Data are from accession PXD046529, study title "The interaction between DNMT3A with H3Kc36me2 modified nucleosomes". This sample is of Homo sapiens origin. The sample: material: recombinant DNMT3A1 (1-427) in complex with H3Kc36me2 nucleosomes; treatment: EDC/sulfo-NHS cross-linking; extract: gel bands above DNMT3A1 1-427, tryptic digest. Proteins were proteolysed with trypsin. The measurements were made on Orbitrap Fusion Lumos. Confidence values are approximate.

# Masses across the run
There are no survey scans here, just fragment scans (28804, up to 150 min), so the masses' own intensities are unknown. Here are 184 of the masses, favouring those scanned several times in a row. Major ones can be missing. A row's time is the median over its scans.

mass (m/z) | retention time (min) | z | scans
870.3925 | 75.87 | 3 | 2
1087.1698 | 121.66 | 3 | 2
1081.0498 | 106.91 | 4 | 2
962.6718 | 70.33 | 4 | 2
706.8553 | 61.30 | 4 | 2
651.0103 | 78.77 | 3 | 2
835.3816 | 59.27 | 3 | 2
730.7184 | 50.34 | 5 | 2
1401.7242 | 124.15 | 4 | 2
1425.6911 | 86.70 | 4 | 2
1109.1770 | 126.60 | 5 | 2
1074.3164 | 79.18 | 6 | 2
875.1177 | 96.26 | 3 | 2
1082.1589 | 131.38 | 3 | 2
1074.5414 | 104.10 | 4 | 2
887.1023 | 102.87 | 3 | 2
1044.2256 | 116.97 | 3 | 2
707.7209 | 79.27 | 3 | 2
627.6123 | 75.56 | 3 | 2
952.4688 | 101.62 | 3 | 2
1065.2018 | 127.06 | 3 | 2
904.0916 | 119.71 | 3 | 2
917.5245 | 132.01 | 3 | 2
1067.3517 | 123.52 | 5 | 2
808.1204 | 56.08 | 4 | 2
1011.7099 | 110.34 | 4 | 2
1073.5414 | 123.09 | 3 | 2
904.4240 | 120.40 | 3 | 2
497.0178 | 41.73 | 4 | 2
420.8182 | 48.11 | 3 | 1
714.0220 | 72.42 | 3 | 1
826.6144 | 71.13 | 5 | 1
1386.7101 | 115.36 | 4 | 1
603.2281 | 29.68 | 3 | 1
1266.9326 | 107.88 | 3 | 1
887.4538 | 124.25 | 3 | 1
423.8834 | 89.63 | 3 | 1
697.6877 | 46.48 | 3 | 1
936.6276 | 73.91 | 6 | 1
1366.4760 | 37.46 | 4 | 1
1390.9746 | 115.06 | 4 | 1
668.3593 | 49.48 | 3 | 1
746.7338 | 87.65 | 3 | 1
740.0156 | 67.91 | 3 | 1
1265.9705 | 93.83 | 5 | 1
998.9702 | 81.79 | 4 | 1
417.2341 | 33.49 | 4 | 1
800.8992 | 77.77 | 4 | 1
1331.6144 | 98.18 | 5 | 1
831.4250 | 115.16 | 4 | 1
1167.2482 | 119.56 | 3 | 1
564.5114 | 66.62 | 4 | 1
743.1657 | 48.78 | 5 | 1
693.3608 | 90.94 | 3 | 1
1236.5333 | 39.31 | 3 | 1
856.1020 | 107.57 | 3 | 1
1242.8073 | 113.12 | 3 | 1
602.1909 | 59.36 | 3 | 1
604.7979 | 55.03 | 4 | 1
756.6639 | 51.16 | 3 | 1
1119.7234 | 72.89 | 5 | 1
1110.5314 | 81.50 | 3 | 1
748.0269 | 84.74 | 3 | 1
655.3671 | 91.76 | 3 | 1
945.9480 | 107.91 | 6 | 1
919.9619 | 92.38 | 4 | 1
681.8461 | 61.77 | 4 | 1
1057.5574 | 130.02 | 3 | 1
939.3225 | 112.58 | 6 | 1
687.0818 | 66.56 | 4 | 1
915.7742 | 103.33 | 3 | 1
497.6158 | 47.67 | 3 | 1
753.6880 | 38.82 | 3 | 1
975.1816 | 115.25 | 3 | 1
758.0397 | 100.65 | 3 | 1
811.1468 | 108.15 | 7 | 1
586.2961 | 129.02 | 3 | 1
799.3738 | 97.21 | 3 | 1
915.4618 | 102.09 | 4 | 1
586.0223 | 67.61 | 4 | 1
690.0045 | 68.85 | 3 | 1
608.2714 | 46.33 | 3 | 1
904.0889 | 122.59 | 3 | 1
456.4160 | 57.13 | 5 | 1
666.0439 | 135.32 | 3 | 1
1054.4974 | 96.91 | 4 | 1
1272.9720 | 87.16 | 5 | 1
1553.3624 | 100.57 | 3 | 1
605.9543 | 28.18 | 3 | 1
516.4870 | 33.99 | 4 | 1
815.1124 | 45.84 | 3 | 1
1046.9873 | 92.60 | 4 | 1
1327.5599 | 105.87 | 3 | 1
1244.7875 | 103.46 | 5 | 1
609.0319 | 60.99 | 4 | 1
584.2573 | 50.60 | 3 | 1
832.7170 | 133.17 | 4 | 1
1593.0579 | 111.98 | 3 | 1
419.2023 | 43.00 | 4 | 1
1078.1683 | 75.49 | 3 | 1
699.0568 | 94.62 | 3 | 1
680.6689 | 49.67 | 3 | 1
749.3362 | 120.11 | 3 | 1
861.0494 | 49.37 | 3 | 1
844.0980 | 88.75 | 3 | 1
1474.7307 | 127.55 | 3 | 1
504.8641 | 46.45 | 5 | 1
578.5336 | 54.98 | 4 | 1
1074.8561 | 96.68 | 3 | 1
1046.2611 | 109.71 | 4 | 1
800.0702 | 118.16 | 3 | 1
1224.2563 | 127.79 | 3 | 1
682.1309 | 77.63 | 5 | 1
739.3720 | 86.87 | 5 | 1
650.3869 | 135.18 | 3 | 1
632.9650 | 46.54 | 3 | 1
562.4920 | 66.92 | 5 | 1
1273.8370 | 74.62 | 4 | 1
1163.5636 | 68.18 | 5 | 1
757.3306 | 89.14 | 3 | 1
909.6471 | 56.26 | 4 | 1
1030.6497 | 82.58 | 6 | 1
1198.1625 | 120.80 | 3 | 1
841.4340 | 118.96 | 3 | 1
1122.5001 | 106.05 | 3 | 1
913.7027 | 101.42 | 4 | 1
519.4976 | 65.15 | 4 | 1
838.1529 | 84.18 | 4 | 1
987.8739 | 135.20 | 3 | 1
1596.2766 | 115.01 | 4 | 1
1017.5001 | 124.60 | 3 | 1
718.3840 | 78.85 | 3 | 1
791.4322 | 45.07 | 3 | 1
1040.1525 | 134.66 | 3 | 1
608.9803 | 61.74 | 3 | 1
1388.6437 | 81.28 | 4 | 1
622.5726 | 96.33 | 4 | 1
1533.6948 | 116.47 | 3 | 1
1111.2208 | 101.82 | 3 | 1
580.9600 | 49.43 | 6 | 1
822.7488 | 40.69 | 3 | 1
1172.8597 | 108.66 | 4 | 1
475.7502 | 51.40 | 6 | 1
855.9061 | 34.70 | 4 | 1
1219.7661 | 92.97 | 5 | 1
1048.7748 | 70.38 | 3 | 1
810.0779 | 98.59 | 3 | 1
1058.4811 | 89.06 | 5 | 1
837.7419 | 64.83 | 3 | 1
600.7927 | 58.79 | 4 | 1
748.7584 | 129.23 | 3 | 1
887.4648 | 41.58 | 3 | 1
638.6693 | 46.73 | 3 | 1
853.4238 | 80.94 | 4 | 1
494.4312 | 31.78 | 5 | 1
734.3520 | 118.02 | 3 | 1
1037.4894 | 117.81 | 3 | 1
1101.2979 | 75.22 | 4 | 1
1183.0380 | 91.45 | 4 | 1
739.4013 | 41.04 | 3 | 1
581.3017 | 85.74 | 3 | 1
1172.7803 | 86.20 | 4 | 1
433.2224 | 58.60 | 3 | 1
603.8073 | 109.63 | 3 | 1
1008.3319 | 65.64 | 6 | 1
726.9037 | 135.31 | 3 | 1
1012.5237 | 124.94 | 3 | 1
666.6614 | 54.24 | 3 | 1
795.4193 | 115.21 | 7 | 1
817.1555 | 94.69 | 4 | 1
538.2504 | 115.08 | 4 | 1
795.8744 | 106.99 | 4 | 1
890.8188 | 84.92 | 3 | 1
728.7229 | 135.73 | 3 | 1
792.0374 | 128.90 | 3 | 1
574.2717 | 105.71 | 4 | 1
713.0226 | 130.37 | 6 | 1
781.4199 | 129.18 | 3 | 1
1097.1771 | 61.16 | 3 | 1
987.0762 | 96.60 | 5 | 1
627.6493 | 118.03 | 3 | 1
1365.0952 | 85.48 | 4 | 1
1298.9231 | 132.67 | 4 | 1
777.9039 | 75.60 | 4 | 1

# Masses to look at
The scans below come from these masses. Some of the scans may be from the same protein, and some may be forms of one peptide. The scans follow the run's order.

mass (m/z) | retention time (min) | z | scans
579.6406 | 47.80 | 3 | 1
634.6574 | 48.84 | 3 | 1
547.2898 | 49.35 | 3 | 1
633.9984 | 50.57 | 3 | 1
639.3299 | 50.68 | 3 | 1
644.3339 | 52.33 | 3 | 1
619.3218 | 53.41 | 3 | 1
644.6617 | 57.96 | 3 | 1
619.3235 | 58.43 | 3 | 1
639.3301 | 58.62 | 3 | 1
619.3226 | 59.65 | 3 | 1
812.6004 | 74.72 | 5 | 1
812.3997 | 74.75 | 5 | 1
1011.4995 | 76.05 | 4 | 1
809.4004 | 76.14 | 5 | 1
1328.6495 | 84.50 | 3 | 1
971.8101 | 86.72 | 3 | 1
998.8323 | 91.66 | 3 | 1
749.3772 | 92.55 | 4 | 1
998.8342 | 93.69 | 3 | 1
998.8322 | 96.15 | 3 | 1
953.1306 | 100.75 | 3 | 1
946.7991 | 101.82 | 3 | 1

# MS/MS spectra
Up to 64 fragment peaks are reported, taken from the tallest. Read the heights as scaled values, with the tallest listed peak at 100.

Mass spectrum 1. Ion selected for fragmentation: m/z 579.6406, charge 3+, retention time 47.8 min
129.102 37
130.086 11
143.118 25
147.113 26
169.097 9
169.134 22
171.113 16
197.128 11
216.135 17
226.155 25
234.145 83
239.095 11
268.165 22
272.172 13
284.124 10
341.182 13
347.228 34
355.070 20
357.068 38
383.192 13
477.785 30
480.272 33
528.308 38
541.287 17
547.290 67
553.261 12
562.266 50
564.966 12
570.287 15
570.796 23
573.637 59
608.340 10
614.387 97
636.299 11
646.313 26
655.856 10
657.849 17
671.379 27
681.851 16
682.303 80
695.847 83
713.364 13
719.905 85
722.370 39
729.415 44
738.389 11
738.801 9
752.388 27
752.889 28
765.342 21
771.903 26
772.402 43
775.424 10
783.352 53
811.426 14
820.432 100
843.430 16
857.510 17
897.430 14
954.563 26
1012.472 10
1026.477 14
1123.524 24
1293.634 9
Peptide call: PPVESGDTPKDPAVISK
Estimated confidence: 99%
Protein: DNA (cytosine-5)-methyltransferase 3A (DNMT3A, Q9Y6K1)
Identified fragments: 820.432 = y16++, 614.387 = y6+, 695.847 = b14++, 234.145 = y2+, 682.303 = b7+, 547.290 = y16+++, 573.637 = precursor-H2O+++, 783.352 = b8+, 562.266 = b11++, 729.415 = y7+, 772.402 = y15++ 13C, 722.370 = y14++, 528.308 = y10++, 129.102 = y1-H2O+, 347.228 = y3+, 477.785 = y9++, 752.889 = b15++ 13C, 752.388 = b15++, 771.903 = y15++, 646.313 = b13++, 954.563 = y9+, 147.113 = y1+, 226.155 = int(PK), 143.118 = int(AV-CO), 1123.524 = b11+, 169.134 = int(PV-CO), 268.165 = int(PAV), 765.342 = b8-H2O+, 857.510 = y8+, 657.849 = y13++, 216.135 = y2-H2O+, 171.113 = int(AV), 811.426 = y16-H2O++, 383.192 = int(DPAV), 341.182 = int(PKD), 713.364 = y14-H2O++, 553.261 = b11-H2O++, 197.128 = int(PV), 130.086 = y1-NH3+, 284.124 = int(DPA), 608.340 = int(PKDPAV), 169.097 = int(PA)

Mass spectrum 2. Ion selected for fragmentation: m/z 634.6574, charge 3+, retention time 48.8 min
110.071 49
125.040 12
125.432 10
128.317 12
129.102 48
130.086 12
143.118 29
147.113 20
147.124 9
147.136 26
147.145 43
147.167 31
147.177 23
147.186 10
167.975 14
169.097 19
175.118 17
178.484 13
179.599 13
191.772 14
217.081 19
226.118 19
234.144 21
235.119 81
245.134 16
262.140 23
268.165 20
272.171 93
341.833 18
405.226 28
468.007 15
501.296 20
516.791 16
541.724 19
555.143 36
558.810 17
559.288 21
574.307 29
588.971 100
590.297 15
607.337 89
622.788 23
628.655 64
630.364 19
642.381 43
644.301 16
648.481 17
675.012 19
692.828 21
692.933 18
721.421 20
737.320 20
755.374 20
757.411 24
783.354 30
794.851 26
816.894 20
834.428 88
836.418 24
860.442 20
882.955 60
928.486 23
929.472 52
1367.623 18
Peptide call: HPPVESGDTPKDPAVIS[+27.9949]K
Estimated confidence: 35%
Protein: DNA (cytosine-5)-methyltransferase 3A (DNMT3A, Q9Y6K1), if the peptide is right
Identified fragments: 588.971 = y17+++, 834.428 = y16++, 235.119 = b2+, 628.655 = precursor-H2O+++, 882.955 = y17++, 110.071 = immonium H, 129.102 = y1-H2O+, 642.381 = y6+, 757.411 = y7+, 262.140 = y2+, 268.165 = int(PAV), 755.374 = b15-H2O++, 147.113 = y1+, 179.599 = y3-NH3++, 130.086 = y1-NH3+

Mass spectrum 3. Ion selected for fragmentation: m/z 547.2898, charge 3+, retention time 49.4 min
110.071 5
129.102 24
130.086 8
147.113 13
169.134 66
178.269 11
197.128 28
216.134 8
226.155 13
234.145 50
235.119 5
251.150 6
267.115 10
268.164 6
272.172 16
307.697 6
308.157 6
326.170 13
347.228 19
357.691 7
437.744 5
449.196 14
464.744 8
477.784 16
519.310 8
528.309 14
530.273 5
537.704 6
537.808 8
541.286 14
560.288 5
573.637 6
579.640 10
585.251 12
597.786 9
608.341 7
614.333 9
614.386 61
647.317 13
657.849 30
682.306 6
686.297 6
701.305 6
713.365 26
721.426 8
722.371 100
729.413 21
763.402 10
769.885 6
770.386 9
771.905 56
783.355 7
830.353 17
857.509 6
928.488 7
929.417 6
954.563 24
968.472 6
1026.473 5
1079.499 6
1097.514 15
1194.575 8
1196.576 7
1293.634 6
Relative to scan 1, the neutral mass is about 97.05 Da lighter. The peaks in common include that scan's y7+, y8+, y9+, y9++, y10++, y13++, y14++ and y15++. Moved by the same mass, divided by the ion's charge: scan 1's b7+ to 585.251 (b6+ here), b8+ to 686.297 (b7+ here), b11+ to 1026.473 (b10+ here), b13++ to 597.786 (b12++ here), b14++ to 647.317 (b13++ here).
Peptide call: PVESGDTPKDPAVISK
Estimated confidence: 99%
Protein: DNA (cytosine-5)-methyltransferase 3A (DNMT3A, Q9Y6K1)
Identified fragments: 722.371 = y14++, 169.134 = a2+, 614.386 = y6+, 771.905 = y15++, 234.145 = y2+, 657.849 = y13++, 197.128 = b2+, 713.365 = y14-H2O++, 954.563 = y9+, 129.102 = y1-H2O+, 729.413 = y7+, 347.228 = y3+, 477.784 = y9++, 541.286 = precursor-H2O+++, 528.309 = y10++, 647.317 = b13++, 147.113 = y1+, 326.170 = b3+, 226.155 = int(PK), 585.251 = b6+, 597.786 = b12++, 614.333 = y12++, 216.134 = y2-H2O+, 130.086 = y1-NH3+, 608.341 = int(PKDPAV), 783.355 = b8+, 308.157 = b3-H2O+, 1293.634 = b13+, 857.509 = y8+, 268.164 = int(PAV), 686.297 = b7+, 307.697 = y6++, 1026.473 = b10+

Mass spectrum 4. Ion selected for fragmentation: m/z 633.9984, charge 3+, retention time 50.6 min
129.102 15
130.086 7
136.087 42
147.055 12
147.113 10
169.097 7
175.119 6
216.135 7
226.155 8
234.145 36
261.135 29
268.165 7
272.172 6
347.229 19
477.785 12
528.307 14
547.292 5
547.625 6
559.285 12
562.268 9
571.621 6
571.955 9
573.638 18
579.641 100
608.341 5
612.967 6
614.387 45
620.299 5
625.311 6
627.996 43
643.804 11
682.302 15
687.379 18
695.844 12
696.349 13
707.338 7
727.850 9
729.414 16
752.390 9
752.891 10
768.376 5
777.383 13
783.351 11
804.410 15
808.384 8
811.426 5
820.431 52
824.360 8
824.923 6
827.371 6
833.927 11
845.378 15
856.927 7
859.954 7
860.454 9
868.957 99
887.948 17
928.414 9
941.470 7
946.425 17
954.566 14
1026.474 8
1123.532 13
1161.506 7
Peptide call: unidentified

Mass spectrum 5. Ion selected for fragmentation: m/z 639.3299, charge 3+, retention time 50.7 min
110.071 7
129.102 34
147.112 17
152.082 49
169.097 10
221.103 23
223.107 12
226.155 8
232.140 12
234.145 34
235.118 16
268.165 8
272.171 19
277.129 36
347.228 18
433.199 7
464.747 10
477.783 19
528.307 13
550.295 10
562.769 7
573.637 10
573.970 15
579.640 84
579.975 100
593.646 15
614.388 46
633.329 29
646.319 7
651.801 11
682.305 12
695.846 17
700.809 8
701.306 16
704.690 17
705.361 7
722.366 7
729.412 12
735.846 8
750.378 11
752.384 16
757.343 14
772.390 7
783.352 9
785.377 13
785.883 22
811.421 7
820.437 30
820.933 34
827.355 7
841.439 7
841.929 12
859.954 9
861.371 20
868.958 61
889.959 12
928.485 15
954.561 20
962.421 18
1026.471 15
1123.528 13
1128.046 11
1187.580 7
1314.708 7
Peptide call: not identified

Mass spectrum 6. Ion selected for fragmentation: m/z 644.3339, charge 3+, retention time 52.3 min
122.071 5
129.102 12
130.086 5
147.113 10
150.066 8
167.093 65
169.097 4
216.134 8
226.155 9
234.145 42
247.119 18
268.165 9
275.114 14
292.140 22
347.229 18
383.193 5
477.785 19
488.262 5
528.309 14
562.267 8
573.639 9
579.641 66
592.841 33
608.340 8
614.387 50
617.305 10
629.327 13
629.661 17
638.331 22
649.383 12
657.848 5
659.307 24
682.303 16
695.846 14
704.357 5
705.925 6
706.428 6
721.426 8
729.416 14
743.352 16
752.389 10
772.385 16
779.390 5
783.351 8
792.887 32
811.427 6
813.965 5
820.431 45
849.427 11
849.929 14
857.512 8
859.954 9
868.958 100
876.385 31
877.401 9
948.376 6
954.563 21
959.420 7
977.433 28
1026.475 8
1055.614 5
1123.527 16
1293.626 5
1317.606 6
Relative to scan 1, this peptide measures about 194.08 Da heavier. Shared peaks include scan 1's y6+, y7+, y8+, y9+, y9++, y10++, y13++ and y16++. Shifted by that mass, divided by the ion's charge: that scan's b7+ to 876.385 (b8+ here), b8+ to 977.433 (b9+ here), b11+ to 1317.606 (b12+ here), b11++ to 659.307 (b12++ here), b13++ to 743.352 (b14++ here).
Peptide call: H[+57.0215]PPVESGDTPKDPAVISK
Estimated confidence: 85%
Protein: DNA (cytosine-5)-methyltransferase 3A (DNMT3A, Q9Y6K1)
Identified fragments: 868.958 = y17++, 579.641 = y17+++, 167.093 = a1+, 614.387 = y6+, 820.431 = y16++, 234.145 = y2+, 792.887 = b15++, 876.385 = b8+, 977.433 = b9+, 659.307 = b12++, 292.140 = b2+, 638.331 = precursor-H2O+++, 954.563 = y9+, 477.785 = y9++, 347.229 = y3+, 743.352 = b14++, 849.929 = b16++ 13C, 528.309 = y10++, 729.416 = y7+, 129.102 = y1-H2O+, 849.427 = b16++, 617.305 = b5+, 147.113 = y1+, 268.165 = int(PAV), 859.954 = y17-H2O++, 226.155 = int(PK), 608.340 = int(PKDPAV), 857.512 = y8+, 216.134 = y2-H2O+, 959.420 = b9-H2O+, 811.427 = y16-H2O++, 1317.606 = b12+, 383.193 = int(DPAV), 130.086 = y1-NH3+, 488.262 = b4+, 657.848 = y13++, 1055.614 = y10+, 169.097 = int(PA)

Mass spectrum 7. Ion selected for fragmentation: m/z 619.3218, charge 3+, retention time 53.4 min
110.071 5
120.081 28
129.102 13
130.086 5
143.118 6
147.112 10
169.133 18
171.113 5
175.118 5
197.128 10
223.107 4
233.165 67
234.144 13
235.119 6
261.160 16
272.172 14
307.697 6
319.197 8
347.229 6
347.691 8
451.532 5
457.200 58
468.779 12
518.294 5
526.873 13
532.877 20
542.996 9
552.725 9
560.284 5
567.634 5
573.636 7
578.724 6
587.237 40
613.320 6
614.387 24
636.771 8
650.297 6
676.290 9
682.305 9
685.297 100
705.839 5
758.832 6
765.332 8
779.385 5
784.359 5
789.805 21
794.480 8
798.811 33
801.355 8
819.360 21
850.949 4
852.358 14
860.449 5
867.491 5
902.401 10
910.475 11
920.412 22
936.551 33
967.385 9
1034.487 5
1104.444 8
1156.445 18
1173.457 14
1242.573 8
Against scan 6, this peptide measures about 75.04 Da lighter. The peaks in common include that scan's y1+, y2+, y3+ and y6+. Moved by the same mass, divided by the ion's charge: that scan's b12+ to 1242.573, b14++ to 705.839.
Peptide call: HPPVESGDTPKD[-18.0106]PAVISK
Estimated confidence: 85%
Protein: DNA (cytosine-5)-methyltransferase 3A (DNMT3A, Q9Y6K1)
Identified fragments: 936.551 = y9+, 614.387 = y6+, 920.412 = b9+, 819.360 = b8+, 129.102 = y1-H2O+, 234.144 = y2+, 468.779 = y9++, 147.112 = y1+, 902.401 = b9-H2O+, 1242.573 = b12+, 801.355 = b8-H2O+, 347.691 = y7-NH3++, 573.636 = y17+++, 235.119 = b2+, 347.229 = y3+, 307.697 = y6++, 613.320 = precursor-H2O+++, 705.839 = b14++, 560.284 = b5+, 130.086 = y1-NH3+, 110.071 = immonium H, 850.949 = y17-H2O++

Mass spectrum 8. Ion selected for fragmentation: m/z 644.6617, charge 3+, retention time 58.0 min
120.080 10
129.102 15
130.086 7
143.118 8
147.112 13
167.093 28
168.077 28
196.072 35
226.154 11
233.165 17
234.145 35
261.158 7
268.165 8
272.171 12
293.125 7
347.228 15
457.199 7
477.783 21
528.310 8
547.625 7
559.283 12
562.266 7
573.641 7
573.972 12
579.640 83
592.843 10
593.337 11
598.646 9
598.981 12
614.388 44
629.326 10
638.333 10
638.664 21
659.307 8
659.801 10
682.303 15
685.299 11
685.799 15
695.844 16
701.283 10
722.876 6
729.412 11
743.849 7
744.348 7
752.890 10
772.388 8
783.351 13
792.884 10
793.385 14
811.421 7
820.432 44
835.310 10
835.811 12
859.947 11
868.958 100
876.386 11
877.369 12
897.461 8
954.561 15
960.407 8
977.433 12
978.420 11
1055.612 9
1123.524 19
Peptide call: no reliable match

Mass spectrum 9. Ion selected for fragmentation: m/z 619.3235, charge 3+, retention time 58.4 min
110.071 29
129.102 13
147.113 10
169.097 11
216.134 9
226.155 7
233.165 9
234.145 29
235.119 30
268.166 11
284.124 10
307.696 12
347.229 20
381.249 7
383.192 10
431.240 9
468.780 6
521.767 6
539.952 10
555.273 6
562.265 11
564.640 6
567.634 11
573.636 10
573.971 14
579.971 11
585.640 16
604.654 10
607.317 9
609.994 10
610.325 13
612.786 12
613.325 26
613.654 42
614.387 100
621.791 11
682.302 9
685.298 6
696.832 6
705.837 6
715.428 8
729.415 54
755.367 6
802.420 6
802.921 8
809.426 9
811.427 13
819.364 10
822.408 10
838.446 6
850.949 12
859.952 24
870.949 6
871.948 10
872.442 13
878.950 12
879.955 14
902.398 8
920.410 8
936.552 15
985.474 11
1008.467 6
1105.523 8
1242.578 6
The same precursor as scan 7, but 5 min later. Recurring here: scan 7's y1+, y2+, y3+, y6+, y6++, y9+, y9++ and y17+++.
Peptide call: HPPVESGDTPKD[-18.0106]PAVISK
Estimated confidence: 60%
Protein: DNA (cytosine-5)-methyltransferase 3A (DNMT3A, Q9Y6K1), if the peptide is right
Identified fragments: 614.387 = y6+, 613.654 = precursor-NH3+++, 235.119 = b2+, 234.145 = y2+, 110.071 = immonium H, 613.325 = precursor-H2O+++, 859.952 = y17++, 347.229 = y3+, 936.552 = y9+, 573.971 = y17+++ 13C, 811.427 = y16++, 129.102 = y1-H2O+, 850.949 = y17-H2O++, 307.696 = y6++, 612.786 = b12-H2O++, 268.166 = int(PAV), 169.097 = int(PA), 621.791 = b12++, 573.636 = y17+++, 819.364 = b8+, 147.113 = y1+, 216.134 = y2-H2O+, 431.240 = b4+, 802.921 = y16-H2O++ 13C, 920.410 = b9+, 902.398 = b9-H2O+, 381.249 = int(PAVI), 226.155 = int(PK), 705.837 = b14++, 755.367 = b15++, 696.832 = b14-H2O++, 802.420 = y16-H2O++, 468.780 = y9++, 1242.578 = b12+

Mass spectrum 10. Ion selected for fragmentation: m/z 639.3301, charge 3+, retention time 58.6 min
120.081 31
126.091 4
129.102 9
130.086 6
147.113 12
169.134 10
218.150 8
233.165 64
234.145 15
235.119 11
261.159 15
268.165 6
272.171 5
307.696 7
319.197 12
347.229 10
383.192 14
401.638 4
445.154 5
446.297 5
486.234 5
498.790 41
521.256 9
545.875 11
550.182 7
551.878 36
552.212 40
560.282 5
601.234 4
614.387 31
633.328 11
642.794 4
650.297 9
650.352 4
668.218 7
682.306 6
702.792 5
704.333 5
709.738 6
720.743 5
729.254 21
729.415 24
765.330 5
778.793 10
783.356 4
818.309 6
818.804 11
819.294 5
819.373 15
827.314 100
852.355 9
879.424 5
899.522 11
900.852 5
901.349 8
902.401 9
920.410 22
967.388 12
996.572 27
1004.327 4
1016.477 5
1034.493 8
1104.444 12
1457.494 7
Relative to scan 6, this peptide measures about 15.01 Da lighter. Shared peaks include that scan's y1+, y2+, y3+, y6+ and y7+.
Peptide call: HPPVESGDTPK[+42.0106]DPAVISK
Estimated confidence: 90%
Protein: DNA (cytosine-5)-methyltransferase 3A (DNMT3A, Q9Y6K1)
Identified fragments: 498.790 = y9++, 614.387 = y6+, 996.572 = y9+, 729.415 = y7+, 920.410 = b9+, 234.145 = y2+, 383.192 = int(PK[+42.0106]D), 147.113 = y1+, 633.328 = precursor-H2O+++, 235.119 = b2+, 899.522 = y8+, 347.229 = y3+, 129.102 = y1-H2O+, 902.401 = b9-H2O+, 307.696 = y6++, 268.165 = int(PAV), 130.086 = y1-NH3+, 446.297 = y4+, 560.282 = b5+, 704.333 = b7+, 650.352 = int(PK[+42.0106]DPAV), 126.091 = immonium K(ac)-NH3, 642.794 = b12-H2O++

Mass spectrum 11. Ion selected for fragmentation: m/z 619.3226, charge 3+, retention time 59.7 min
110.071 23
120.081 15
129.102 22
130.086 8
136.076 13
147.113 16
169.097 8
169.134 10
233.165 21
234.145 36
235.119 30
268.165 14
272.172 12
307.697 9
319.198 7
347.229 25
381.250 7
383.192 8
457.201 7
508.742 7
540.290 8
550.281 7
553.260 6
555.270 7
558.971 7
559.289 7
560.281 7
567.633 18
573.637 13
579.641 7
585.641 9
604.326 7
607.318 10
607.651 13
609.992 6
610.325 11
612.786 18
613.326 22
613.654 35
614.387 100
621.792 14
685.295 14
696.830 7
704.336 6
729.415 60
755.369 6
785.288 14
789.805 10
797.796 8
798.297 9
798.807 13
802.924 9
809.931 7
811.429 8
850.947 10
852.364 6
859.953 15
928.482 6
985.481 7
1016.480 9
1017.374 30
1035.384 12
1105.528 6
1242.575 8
Peptide call: HPPVESGD[-18.0106]TPKDPAVISK
Estimated confidence: 45%
Other contenders: HPPVESGDT[-18.0106]PKDPAVISK - 35%; HPPVES[-18.0106]GDTPKDPAVISK - 5%
The site of the modification is ambiguous.
Protein: DNA (cytosine-5)-methyltransferase 3A (DNMT3A, Q9Y6K1)
Identified fragments, assuming the first: 614.387 = y6+, 729.415 = y7+, 234.145 = y2+, 613.654 = precursor-NH3+++, 235.119 = b2+, 347.229 = y3+, 110.071 = immonium H, 129.102 = y1-H2O+, 613.326 = precursor-H2O+++, 612.786 = b12-H2O++, 147.113 = y1+, 859.953 = y17++, 621.792 = b12++, 268.165 = int(PAV), 573.637 = y17+++, 850.947 = y17-H2O++, 307.697 = y6++, 811.429 = y16++, 1242.575 = b12+, 130.086 = y1-NH3+, 169.097 = int(PA), 383.192 = int(DPAV), 696.830 = b14-H2O++, 555.270 = b11-H2O++, 381.250 = int(PAVI), 560.281 = b5+, 704.336 = b7+, 928.482 = precursor++, 755.369 = b15++

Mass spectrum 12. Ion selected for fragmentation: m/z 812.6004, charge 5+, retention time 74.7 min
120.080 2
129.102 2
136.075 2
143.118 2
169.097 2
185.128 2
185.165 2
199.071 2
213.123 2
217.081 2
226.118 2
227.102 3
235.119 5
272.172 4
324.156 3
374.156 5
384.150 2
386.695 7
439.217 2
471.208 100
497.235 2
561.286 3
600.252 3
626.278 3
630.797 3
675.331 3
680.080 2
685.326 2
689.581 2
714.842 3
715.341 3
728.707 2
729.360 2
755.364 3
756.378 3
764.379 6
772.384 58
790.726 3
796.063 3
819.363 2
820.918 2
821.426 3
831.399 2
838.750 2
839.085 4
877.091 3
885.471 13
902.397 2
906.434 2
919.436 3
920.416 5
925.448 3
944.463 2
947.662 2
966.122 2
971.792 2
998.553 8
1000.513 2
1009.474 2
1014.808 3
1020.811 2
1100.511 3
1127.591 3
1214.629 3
Peptide call: HPPVESGDTPKDPAVISK[+42.0470]SPSM[+15.9949]AQDSGASELLPNGDLEK
Estimated confidence: 30%
Protein: DNA (cytosine-5)-methyltransferase 3A (DNMT3A, Q9Y6K1), if the peptide is right
Identified fragments: 772.384 = y7+, 885.471 = y8+, 998.553 = y9+, 386.695 = y7++, 764.379 = b15++, 235.119 = b2+, 920.416 = b9+, 839.085 = b24+++, 755.364 = y7-NH3+, 925.448 = b27+++, 675.331 = y6+, 715.341 = b14++ 13C, 821.426 = b16++ 13C, 1127.591 = y10+, 714.842 = b14++, 626.278 = int(PNGDLE), 1214.629 = y11+, 561.286 = y5+, 630.797 = b12++, 217.081 = int(ES), 129.102 = y1-H2O+, 199.071 = int(ES-H2O), 819.363 = b8+, 384.150 = int(PNGD), 820.918 = b16++, 906.434 = b26+++, 169.097 = int(PA), 497.235 = int(PNGDL), 902.397 = b9-H2O+

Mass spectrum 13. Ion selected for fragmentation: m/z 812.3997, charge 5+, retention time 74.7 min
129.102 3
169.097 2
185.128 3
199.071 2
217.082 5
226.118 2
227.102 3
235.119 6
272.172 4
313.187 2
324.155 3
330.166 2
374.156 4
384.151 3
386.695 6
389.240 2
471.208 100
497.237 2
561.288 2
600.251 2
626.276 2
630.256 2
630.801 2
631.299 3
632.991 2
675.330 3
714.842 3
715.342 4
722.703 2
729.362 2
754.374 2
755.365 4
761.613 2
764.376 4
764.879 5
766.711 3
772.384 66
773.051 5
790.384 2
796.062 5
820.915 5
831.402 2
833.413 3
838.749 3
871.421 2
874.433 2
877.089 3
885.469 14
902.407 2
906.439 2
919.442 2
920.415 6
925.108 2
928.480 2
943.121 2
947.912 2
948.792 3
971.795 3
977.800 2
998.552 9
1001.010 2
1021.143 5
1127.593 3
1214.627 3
Peptide call: HPPVESGDTPKDPAVISKSPSMAQD[+57.0215]SGASELLPNGDLEK
Estimated confidence: 30%
Other contenders: HPPVESGDTPKDPAVISK[+57.0215]SPSMAQDSGASELLPNGDLEK - 25%; HPPVESGDTPKDPAVISKSPSM[+57.0215]AQDSGASELLPNGDLEK - 15%
The site of the modification is ambiguous.
Protein: DNA (cytosine-5)-methyltransferase 3A (DNMT3A, Q9Y6K1), if the peptide is right
Identified fragments, assuming the first: 772.384 = y7+, 885.469 = y8+, 998.552 = y9+, 235.119 = b2+, 920.415 = b9+, 386.695 = y7++, 820.915 = b16++, 764.879 = b15++ 13C, 217.082 = int(ES), 764.376 = b15++, 755.365 = y7-NH3+, 715.342 = b14++ 13C, 948.792 = b28+++, 877.089 = b25+++, 714.842 = b14++, 1214.627 = y11+, 1127.593 = y10+, 675.330 = y6+, 384.151 = int(PNGD), 631.299 = b12++ 13C, 129.102 = y1-H2O+, 199.071 = int(ES-H2O), 630.801 = b12++, 626.276 = int(PNGDLE), 754.374 = y7-H2O+, 928.480 = b18++, 925.108 = b27+++, 561.288 = y5+, 330.166 = int(SEL), 497.237 = int(PNGDL), 902.407 = b9-H2O+, 389.240 = y3+, 977.800 = b29+++, 169.097 = int(PA), 313.187 = int(KSP)

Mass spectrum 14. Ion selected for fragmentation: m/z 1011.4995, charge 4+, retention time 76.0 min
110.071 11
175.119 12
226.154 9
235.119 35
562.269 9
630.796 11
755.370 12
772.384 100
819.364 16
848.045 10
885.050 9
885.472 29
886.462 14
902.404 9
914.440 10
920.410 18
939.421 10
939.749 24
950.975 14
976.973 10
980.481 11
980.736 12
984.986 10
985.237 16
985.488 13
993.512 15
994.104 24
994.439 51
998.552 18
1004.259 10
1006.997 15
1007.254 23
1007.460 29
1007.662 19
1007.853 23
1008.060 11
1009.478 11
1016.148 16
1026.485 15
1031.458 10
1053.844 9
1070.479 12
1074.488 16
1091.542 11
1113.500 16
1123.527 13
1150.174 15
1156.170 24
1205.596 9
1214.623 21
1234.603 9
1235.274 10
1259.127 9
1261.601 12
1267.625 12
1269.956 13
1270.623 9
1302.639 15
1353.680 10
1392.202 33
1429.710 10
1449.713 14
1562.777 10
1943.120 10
Peptide call: HPPVESGDTPKDPAVISK[+42.0470]SPSMAQDSGASELLPNGDLEK
Estimated confidence: 30%
Protein: DNA (cytosine-5)-methyltransferase 3A (DNMT3A, Q9Y6K1), if the peptide is right
Identified fragments: 772.384 = y7+, 235.119 = b2+, 1392.202 = y27++, 885.472 = y8+, 1007.254 = precursor-NH3++++, 1214.623 = y11+, 920.410 = b9+, 998.552 = y9+, 819.364 = b8+, 1006.997 = precursor-H2O++++, 1302.639 = y38+++, 1449.713 = y28++, 630.796 = b12++, 110.071 = immonium H, 1429.710 = y14+, 902.404 = b9-H2O+

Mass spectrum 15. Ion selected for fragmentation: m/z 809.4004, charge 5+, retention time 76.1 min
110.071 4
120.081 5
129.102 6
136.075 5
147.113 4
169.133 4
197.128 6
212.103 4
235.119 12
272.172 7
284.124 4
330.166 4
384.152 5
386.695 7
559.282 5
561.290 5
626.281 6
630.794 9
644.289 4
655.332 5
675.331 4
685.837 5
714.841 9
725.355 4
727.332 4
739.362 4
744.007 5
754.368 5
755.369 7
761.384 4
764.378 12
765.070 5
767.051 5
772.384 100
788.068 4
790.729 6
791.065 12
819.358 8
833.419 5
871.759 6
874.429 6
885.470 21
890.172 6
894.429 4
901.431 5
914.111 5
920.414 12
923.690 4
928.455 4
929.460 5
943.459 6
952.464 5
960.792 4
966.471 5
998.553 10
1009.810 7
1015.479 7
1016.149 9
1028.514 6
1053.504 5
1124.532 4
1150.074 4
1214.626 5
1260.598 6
Peptide call: HPPVESGDTPKDPAVISK[+42.0106]SPSMAQDSGASELLPNGDLEK
Estimated confidence: 30%
Protein: DNA (cytosine-5)-methyltransferase 3A (DNMT3A, Q9Y6K1), if the peptide is right
Identified fragments: 772.384 = y7+, 885.470 = y8+, 791.065 = b23+++, 764.378 = b15++, 920.414 = b9+, 235.119 = b2+, 998.553 = y9+, 630.794 = b12++, 714.841 = b14++, 819.358 = b8+, 386.695 = y7++, 626.281 = int(PNGDLE), 197.128 = int(PV), 129.102 = y1-H2O+, 1260.598 = b12+, 384.152 = int(PNGD), 561.290 = y5+, 1214.626 = y11+, 754.368 = y7-H2O+, 1053.504 = b31+++, 147.113 = y1+, 330.166 = int(SEL), 284.124 = int(DPA), 675.331 = y6+, 928.455 = y27+++, 169.133 = int(PV-CO), 212.103 = int(PN), 110.071 = immonium H

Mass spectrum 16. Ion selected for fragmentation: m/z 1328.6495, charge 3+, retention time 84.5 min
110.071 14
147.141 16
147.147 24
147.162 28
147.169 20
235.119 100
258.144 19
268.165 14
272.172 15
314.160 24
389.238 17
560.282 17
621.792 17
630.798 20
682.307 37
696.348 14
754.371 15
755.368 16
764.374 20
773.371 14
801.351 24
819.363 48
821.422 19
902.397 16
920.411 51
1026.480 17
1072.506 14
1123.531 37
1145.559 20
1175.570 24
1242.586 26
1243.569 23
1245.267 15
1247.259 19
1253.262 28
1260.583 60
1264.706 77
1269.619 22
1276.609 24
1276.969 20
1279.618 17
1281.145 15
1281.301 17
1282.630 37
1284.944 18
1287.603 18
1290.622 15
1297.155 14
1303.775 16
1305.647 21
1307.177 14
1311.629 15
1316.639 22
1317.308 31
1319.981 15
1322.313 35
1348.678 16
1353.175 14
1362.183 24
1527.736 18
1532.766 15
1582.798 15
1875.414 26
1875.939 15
Peptide call: HPPVESGDTPKDPAVISKSPSMAQ[-17.0265]DSGASELLPNGDLEK
Estimated confidence: 30%
Protein: DNA (cytosine-5)-methyltransferase 3A (DNMT3A, Q9Y6K1), if the peptide is right
Identified fragments: 235.119 = b2+, 1260.583 = b12+, 920.411 = b9+, 819.363 = b8+, 1875.414 = y37++, 1242.586 = b12-H2O+, 314.160 = b3-H2O+, 801.351 = b8-H2O+, 1243.569 = b12-NH3+, 630.798 = b12++, 764.374 = b15++, 1145.559 = b11+, 258.144 = y2-H2O+, 1527.736 = b15+, 389.238 = y3+, 560.282 = b5+, 621.792 = b12-H2O++, 902.397 = b9-H2O+, 1532.766 = y30++, 754.371 = y7-H2O+, 110.071 = immonium H, 268.165 = int(PAV)

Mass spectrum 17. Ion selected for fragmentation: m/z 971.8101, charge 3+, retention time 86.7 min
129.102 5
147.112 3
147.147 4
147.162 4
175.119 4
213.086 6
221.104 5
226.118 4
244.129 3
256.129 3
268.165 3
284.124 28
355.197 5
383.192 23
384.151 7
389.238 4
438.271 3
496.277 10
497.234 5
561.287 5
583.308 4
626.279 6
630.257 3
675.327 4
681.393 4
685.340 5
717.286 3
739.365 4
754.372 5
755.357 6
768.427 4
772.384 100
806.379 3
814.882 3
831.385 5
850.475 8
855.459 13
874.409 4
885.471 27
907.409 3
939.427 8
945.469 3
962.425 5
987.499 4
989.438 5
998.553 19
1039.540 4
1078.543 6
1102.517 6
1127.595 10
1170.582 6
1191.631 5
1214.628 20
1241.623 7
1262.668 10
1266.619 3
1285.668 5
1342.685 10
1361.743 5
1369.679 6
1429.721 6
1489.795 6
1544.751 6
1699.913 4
Peptide call: DPAVISK[+57.0215]SPSMAQDSGASELLPNGDLEK
Estimated confidence: 90%
Protein: DNA (cytosine-5)-methyltransferase 3A (DNMT3A, Q9Y6K1)
Identified fragments: 772.384 = y7+, 284.124 = b3+, 885.471 = y8+, 383.192 = b4+, 1214.628 = y11+, 998.553 = y9+, 855.459 = b8+, 1127.595 = y10+, 496.277 = b5+, 1342.685 = y13+, 384.151 = int(PNGD), 1241.623 = b12+, 626.279 = int(PNGDLE), 213.086 = b2+, 1170.582 = b11+, 1544.751 = y15+, 1369.679 = b13+, 1429.721 = y14+, 755.357 = y7-NH3+, 1285.668 = y12+, 561.287 = y5+, 355.197 = a4+, 754.372 = y7-H2O+, 685.340 = b13++, 497.234 = int(PNGDL), 129.102 = y1-H2O+, 675.327 = y6+, 389.238 = y3+, 1039.540 = b10+, 768.427 = b7+, 583.308 = b6+, 268.165 = int(PAV), 256.129 = a3+, 630.257 = int(PSMAQD), 806.379 = b16-NH3++, 438.271 = int(LLPN), 147.112 = y1+, 814.882 = b16++

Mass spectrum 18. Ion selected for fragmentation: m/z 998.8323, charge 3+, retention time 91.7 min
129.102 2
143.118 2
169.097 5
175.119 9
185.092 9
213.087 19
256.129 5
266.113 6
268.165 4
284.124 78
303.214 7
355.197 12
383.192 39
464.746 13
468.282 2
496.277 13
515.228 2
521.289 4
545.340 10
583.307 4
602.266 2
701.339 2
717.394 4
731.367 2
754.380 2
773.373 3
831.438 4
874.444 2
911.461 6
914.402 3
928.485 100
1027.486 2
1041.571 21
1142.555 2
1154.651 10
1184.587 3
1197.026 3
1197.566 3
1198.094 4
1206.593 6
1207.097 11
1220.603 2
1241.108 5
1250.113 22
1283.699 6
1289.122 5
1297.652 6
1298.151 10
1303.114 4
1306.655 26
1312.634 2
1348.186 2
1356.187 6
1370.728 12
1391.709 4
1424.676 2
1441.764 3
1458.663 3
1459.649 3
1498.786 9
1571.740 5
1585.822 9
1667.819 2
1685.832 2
Relative to scan 17, the neutral mass is about 81.07 Da heavier. The peaks in common include scan 17's b2+, b3+, b4+, b5+ and b6+.
Peptide call: DPAVISKSPSMAQD[-18.0106]SGASELLPNGDLEKR
Estimated confidence: 60%
Other contenders: DPAVISKS[-18.0106]PSMAQDSGASELLPNGDLEKR - 10%; DPAVISKSPS[-18.0106]MAQDSGASELLPNGDLEKR - 10%
The site of the modification is ambiguous.
Protein: DNA (cytosine-5)-methyltransferase 3A (DNMT3A, Q9Y6K1), if the peptide is right
Identified fragments, assuming the first: 928.485 = y8+, 284.124 = b3+, 383.192 = b4+, 1306.655 = y25++, 1250.113 = y24++, 1041.571 = y9+, 213.087 = b2+, 464.746 = y8++, 496.277 = b5+, 1370.728 = y12+, 355.197 = a4+, 1207.097 = y23++ 13C, 1298.151 = y25-NH3++, 1154.651 = y10+, 545.340 = y4+, 1498.786 = y14+, 1585.822 = y15+, 185.092 = a2+, 175.119 = y1+, 303.214 = y2+, 1206.593 = y23++, 911.461 = y8-NH3+, 266.113 = b3-H2O+, 1283.699 = y11+, 1356.187 = y26++, 1297.652 = y25-H2O++, 1241.108 = y24-H2O++, 169.097 = int(PA), 256.129 = a3+, 268.165 = int(PAV), 583.307 = b6+, 717.394 = y6+, 1391.709 = y27++, 1198.094 = y23-NH3++, 831.438 = y7+, 521.289 = y9++, 1184.587 = b12+, 1441.764 = y13+, 468.282 = a5+, 515.228 = int(PSMAQ), 1142.555 = y22++

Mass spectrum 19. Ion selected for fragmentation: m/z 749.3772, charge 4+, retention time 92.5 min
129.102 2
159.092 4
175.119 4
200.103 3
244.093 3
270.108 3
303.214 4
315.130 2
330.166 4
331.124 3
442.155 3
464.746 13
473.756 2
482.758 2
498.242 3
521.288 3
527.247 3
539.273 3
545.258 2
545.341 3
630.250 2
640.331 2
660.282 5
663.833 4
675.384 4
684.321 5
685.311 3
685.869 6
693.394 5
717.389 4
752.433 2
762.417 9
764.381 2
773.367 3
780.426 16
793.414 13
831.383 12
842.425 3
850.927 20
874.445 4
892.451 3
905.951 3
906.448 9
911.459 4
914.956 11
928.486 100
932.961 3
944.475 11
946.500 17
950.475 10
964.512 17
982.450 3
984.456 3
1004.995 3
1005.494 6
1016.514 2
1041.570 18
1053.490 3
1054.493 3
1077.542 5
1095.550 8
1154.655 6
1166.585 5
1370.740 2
Peptide call: D[-18.0106]PAVISKSPSMAQDSGASELLPNGDLEKR
Estimated confidence: 40%
Other contenders: DPAVIS[-18.0106]KSPSMAQDSGASELLPNGDLEKR - 35%; DPAVISKS[-18.0106]PSMAQDSGASELLPNGDLEKR - 5%
The site of the modification is ambiguous.
Protein: DNA (cytosine-5)-methyltransferase 3A (DNMT3A, Q9Y6K1)
Identified fragments, assuming the first: 928.486 = y8+, 850.927 = y16++, 1041.570 = y9+, 946.500 = b10-H2O+, 964.512 = b10+, 780.426 = b8+, 793.414 = y15++, 464.746 = y8++, 914.956 = y17++, 950.475 = y18++, 906.448 = y17-NH3++, 762.417 = b8-H2O+, 1095.550 = b11+, 685.869 = y12++, 1154.655 = y10+, 693.394 = b7+, 1077.542 = b11-H2O+, 1166.585 = b12+, 911.459 = y8-NH3+, 330.166 = int(SEL), 175.119 = y1+, 675.384 = b7-H2O+, 717.389 = y6+, 303.214 = y2+, 905.951 = y17-H2O++, 545.341 = y4+, 244.093 = int(QD), 331.124 = int(QDS), 521.288 = y9++, 200.103 = int(AQ), 539.273 = b11-H2O++, 315.130 = int(AQD), 473.756 = b10-H2O++, 752.433 = a8+, 1370.740 = y12+, 482.758 = b10++

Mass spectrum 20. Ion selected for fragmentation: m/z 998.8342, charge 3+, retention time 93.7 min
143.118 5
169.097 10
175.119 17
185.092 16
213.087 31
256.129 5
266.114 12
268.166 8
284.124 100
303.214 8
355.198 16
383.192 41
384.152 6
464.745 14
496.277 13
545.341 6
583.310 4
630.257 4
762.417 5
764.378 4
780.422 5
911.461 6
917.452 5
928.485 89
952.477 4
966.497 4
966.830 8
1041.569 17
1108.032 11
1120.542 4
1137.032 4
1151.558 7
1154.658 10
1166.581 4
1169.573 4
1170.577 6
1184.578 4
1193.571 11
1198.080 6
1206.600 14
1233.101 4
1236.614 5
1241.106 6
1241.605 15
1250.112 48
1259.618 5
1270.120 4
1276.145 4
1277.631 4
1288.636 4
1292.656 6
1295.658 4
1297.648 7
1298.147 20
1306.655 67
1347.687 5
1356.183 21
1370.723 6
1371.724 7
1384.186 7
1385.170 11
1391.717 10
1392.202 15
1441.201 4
Relative to scan 17, the neutral mass is about 81.07 Da heavier. Recurring here: scan 17's b2+, b3+, b4+, b5+ and b6+.
Peptide call: DPAVISKS[-18.0106]PSMAQDSGASELLPNGDLEKR
Estimated confidence: 75%
Other contenders: DPAVIS[-18.0106]KSPSMAQDSGASELLPNGDLEKR - 5%
The site of the modification is ambiguous.
Protein: DNA (cytosine-5)-methyltransferase 3A (DNMT3A, Q9Y6K1), if the peptide is right
Identified fragments, assuming the first: 284.124 = b3+, 928.485 = y8+, 1306.655 = y25++, 1250.112 = y24++, 383.192 = b4+, 213.087 = b2+, 1356.183 = y26++, 1298.147 = y25-NH3++, 175.119 = y1+, 1041.569 = y9+, 185.092 = a2+, 355.198 = a4+, 1241.605 = y24-NH3++, 1206.600 = y23++, 464.745 = y8++, 496.277 = b5+, 266.114 = b3-H2O+, 1108.032 = y21++, 1391.717 = y27++, 1154.658 = y10+, 169.097 = int(PA), 268.166 = int(PAV), 303.214 = y2+, 1297.648 = y25-H2O++, 1371.724 = y12+ 13C, 911.461 = y8-NH3+, 1370.723 = y12+, 1241.106 = y24-H2O++, 1198.080 = y23-NH3++, 545.341 = y4+, 384.152 = int(PNGD), 1347.687 = y26-NH3++, 762.417 = b8-H2O+, 256.129 = a3+, 780.422 = b8+, 583.310 = b6+, 1277.631 = b13-NH3+, 630.257 = int(PSMAQD), 1166.581 = b12+

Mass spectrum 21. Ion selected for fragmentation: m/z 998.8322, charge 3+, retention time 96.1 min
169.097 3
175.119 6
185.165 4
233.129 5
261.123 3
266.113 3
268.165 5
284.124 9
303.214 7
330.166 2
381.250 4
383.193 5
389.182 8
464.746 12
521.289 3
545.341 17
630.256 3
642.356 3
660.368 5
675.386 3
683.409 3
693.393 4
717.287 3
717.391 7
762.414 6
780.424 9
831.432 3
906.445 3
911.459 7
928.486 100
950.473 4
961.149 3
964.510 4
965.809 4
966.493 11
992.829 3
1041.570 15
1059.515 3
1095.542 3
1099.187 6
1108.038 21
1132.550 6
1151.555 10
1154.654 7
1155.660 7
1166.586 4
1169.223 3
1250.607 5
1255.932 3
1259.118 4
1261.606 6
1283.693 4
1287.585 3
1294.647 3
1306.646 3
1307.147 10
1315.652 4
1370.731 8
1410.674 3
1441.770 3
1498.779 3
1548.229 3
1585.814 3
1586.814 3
Peptide call: DPAVIS[-18.0106]KSPSMAQDSGASELLPNGDLEKR
Estimated confidence: 70%
Protein: DNA (cytosine-5)-methyltransferase 3A (DNMT3A, Q9Y6K1), if the peptide is right
Identified fragments: 928.486 = y8+, 1108.038 = y21++, 545.341 = y4+, 1041.570 = y9+, 464.746 = y8++, 1151.555 = y22++, 284.124 = b3+, 780.424 = b8+, 1370.731 = y12+, 1155.660 = y10+ 13C, 1154.654 = y10+, 911.459 = y8-NH3+, 717.391 = y6+, 303.214 = y2+, 175.119 = y1+, 762.414 = b8-H2O+, 383.193 = b4+, 660.368 = y5+, 268.165 = int(PAV), 1283.693 = y11+, 950.473 = y18++, 693.393 = b7+, 1166.586 = b12+, 964.510 = b10+, 381.250 = int(PAVI), 521.289 = y9++, 1294.647 = b13+, 1059.515 = y20++, 675.386 = b7-H2O+, 1095.542 = b11+, 630.256 = int(PSMAQD), 1306.646 = y25++, 831.432 = y7+, 1586.814 = y15+ 13C, 906.445 = y17-NH3++, 642.356 = y11++, 1585.814 = y15+, 992.829 = precursor-H2O+++, 1441.770 = y13+, 169.097 = int(PA), 266.113 = b3-H2O+, 1498.779 = y14+, 330.166 = int(SEL)

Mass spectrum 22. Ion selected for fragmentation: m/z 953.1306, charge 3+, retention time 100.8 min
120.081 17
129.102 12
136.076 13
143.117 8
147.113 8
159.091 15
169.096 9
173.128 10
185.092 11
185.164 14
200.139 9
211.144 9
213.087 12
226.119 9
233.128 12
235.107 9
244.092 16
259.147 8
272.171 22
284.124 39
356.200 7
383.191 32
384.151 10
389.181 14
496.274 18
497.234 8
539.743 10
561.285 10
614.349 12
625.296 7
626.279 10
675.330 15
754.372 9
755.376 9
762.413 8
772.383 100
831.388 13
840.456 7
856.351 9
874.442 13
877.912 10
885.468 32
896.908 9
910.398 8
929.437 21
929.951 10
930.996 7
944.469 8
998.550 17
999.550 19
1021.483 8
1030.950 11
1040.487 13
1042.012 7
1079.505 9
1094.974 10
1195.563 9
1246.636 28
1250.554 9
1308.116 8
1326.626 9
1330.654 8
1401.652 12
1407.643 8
Compared with scan 17, this peptide measures about 56.04 Da lighter. Shared peaks include scan 17's b4+, b5+, y1+, y5+, y6+, y7+, y8+ and y9+.
Peptide call: DPAVISKSPSMAQ[+0.9840]DSGASELLPNGDLEK
Estimated confidence: 85%
Protein: DNA (cytosine-5)-methyltransferase 3A (DNMT3A, Q9Y6K1)
Identified fragments: 772.383 = y7+, 284.124 = b3+, 383.191 = b4+, 885.468 = y8+, 929.437 = y18-H2O++, 999.550 = y9+ 13C, 496.274 = b5+, 998.550 = y9+, 675.330 = y6+, 213.087 = b2+, 129.102 = y1-H2O+, 185.092 = a2+, 561.285 = y5+, 626.279 = int(PNGDLE), 384.151 = int(PNGD), 754.372 = y7-H2O+, 147.113 = y1+, 497.234 = int(PNGDL)

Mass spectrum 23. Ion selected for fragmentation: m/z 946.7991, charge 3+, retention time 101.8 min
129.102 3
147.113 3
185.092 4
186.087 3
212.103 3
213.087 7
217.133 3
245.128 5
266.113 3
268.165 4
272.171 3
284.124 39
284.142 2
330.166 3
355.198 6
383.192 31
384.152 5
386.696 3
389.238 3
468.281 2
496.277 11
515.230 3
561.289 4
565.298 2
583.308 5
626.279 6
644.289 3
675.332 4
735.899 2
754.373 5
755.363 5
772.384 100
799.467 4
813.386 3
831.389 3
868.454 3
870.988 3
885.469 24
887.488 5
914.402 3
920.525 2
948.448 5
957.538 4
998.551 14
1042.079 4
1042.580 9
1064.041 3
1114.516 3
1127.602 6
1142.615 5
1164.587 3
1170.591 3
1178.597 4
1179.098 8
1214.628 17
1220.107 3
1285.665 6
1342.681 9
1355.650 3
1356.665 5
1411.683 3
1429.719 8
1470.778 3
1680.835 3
Peptide call: DPAVISKSPSMAQD[-18.0106]SGASELLPNGDLEK
Estimated confidence: 25%
Other contenders: DPAVISKS[-18.0106]PSMAQDSGASELLPNGDLEK - 20%; DPAVISKSPS[-18.0106]MAQDSGASELLPNGDLEK - 20%
The site of the modification is ambiguous.
Protein: DNA (cytosine-5)-methyltransferase 3A (DNMT3A, Q9Y6K1), if the peptide is right
Identified fragments, assuming the first: 772.384 = y7+, 284.124 = b3+, 383.192 = b4+, 885.469 = y8+, 1214.628 = y11+, 998.551 = y9+, 496.277 = b5+, 1342.681 = y13+, 1429.719 = y14+, 213.087 = b2+, 1285.665 = y12+, 626.279 = int(PNGDLE), 355.198 = a4+, 1127.602 = y10+, 755.363 = y7-NH3+, 754.373 = y7-H2O+, 384.152 = int(AQD[-18.0106]S), 583.308 = b6+, 561.289 = y5+, 268.165 = int(PAV), 185.092 = a2+, 675.332 = y6+, 129.102 = y1-H2O+, 330.166 = int(SEL), 389.238 = y3+, 212.103 = int(PN), 386.696 = y7++, 266.113 = b3-H2O+, 147.113 = y1+, 515.230 = int(PSMAQ), 468.281 = a5+, 565.298 = b6-H2O+

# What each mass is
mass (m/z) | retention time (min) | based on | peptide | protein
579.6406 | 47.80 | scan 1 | PPVESGDTPKDPAVISK | DNMT3A
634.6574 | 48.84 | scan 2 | HPPVESGDTPKDPAVIS[+27.9949]K (only a guess) | DNMT3A, if the peptide is right
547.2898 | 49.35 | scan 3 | PVESGDTPKDPAVISK | DNMT3A
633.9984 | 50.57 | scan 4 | unassigned | -
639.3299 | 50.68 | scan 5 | unassigned | -
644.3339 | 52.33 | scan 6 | H[+57.0215]PPVESGDTPKDPAVISK | DNMT3A
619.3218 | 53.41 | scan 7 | HPPVESGDTPKD[-18.0106]PAVISK | DNMT3A
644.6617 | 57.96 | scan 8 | unassigned | -
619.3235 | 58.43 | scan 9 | HPPVESGDTPKD[-18.0106]PAVISK (uncertain) | DNMT3A, if the peptide is right
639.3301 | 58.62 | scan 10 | HPPVESGDTPK[+42.0106]DPAVISK | DNMT3A
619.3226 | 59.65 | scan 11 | HPPVESGD[-18.0106]TPKDPAVISK (site uncertain) | DNMT3A
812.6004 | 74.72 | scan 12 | HPPVESGDTPKDPAVISK[+42.0470]SPSM[+15.9949]AQDSGASELLPNGDLEK (only a guess) | DNMT3A, if the peptide is right
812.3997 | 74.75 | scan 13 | HPPVESGDTPKDPAVISKSPSMAQD[+57.0215]SGASELLPNGDLEK (only a guess) | DNMT3A, if the peptide is right
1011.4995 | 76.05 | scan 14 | HPPVESGDTPKDPAVISK[+42.0470]SPSMAQDSGASELLPNGDLEK (only a guess) | DNMT3A, if the peptide is right
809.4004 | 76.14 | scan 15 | HPPVESGDTPKDPAVISK[+42.0106]SPSMAQDSGASELLPNGDLEK (only a guess) | DNMT3A, if the peptide is right
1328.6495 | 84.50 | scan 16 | HPPVESGDTPKDPAVISKSPSMAQ[-17.0265]DSGASELLPNGDLEK (only a guess) | DNMT3A, if the peptide is right
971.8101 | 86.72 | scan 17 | DPAVISK[+57.0215]SPSMAQDSGASELLPNGDLEK | DNMT3A
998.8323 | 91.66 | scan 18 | DPAVISKSPSMAQD[-18.0106]SGASELLPNGDLEKR (uncertain) | DNMT3A, if the peptide is right
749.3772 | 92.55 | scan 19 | D[-18.0106]PAVISKSPSMAQDSGASELLPNGDLEKR (site uncertain) | DNMT3A
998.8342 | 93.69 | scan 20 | DPAVISKS[-18.0106]PSMAQDSGASELLPNGDLEKR (uncertain) | DNMT3A, if the peptide is right
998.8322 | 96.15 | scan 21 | DPAVIS[-18.0106]KSPSMAQDSGASELLPNGDLEKR (uncertain) | DNMT3A, if the peptide is right
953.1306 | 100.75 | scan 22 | DPAVISKSPSMAQ[+0.9840]DSGASELLPNGDLEK | DNMT3A
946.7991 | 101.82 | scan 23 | DPAVISKSPSMAQD[-18.0106]SGASELLPNGDLEK (only a guess) | DNMT3A, if the peptide is right

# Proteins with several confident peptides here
- Scans 1, 3, 6, 7, 10, 11, 17, 19 and 22: 5 peptides of DNA (cytosine-5)-methyltransferase 3A (DNMT3A, Q9Y6K1). These scans cover residues 57-96 of its 912 residues. Scans 2, 9, 12, 13, 14, 15, 16, 18, 20, 21 and 23 may belong here too.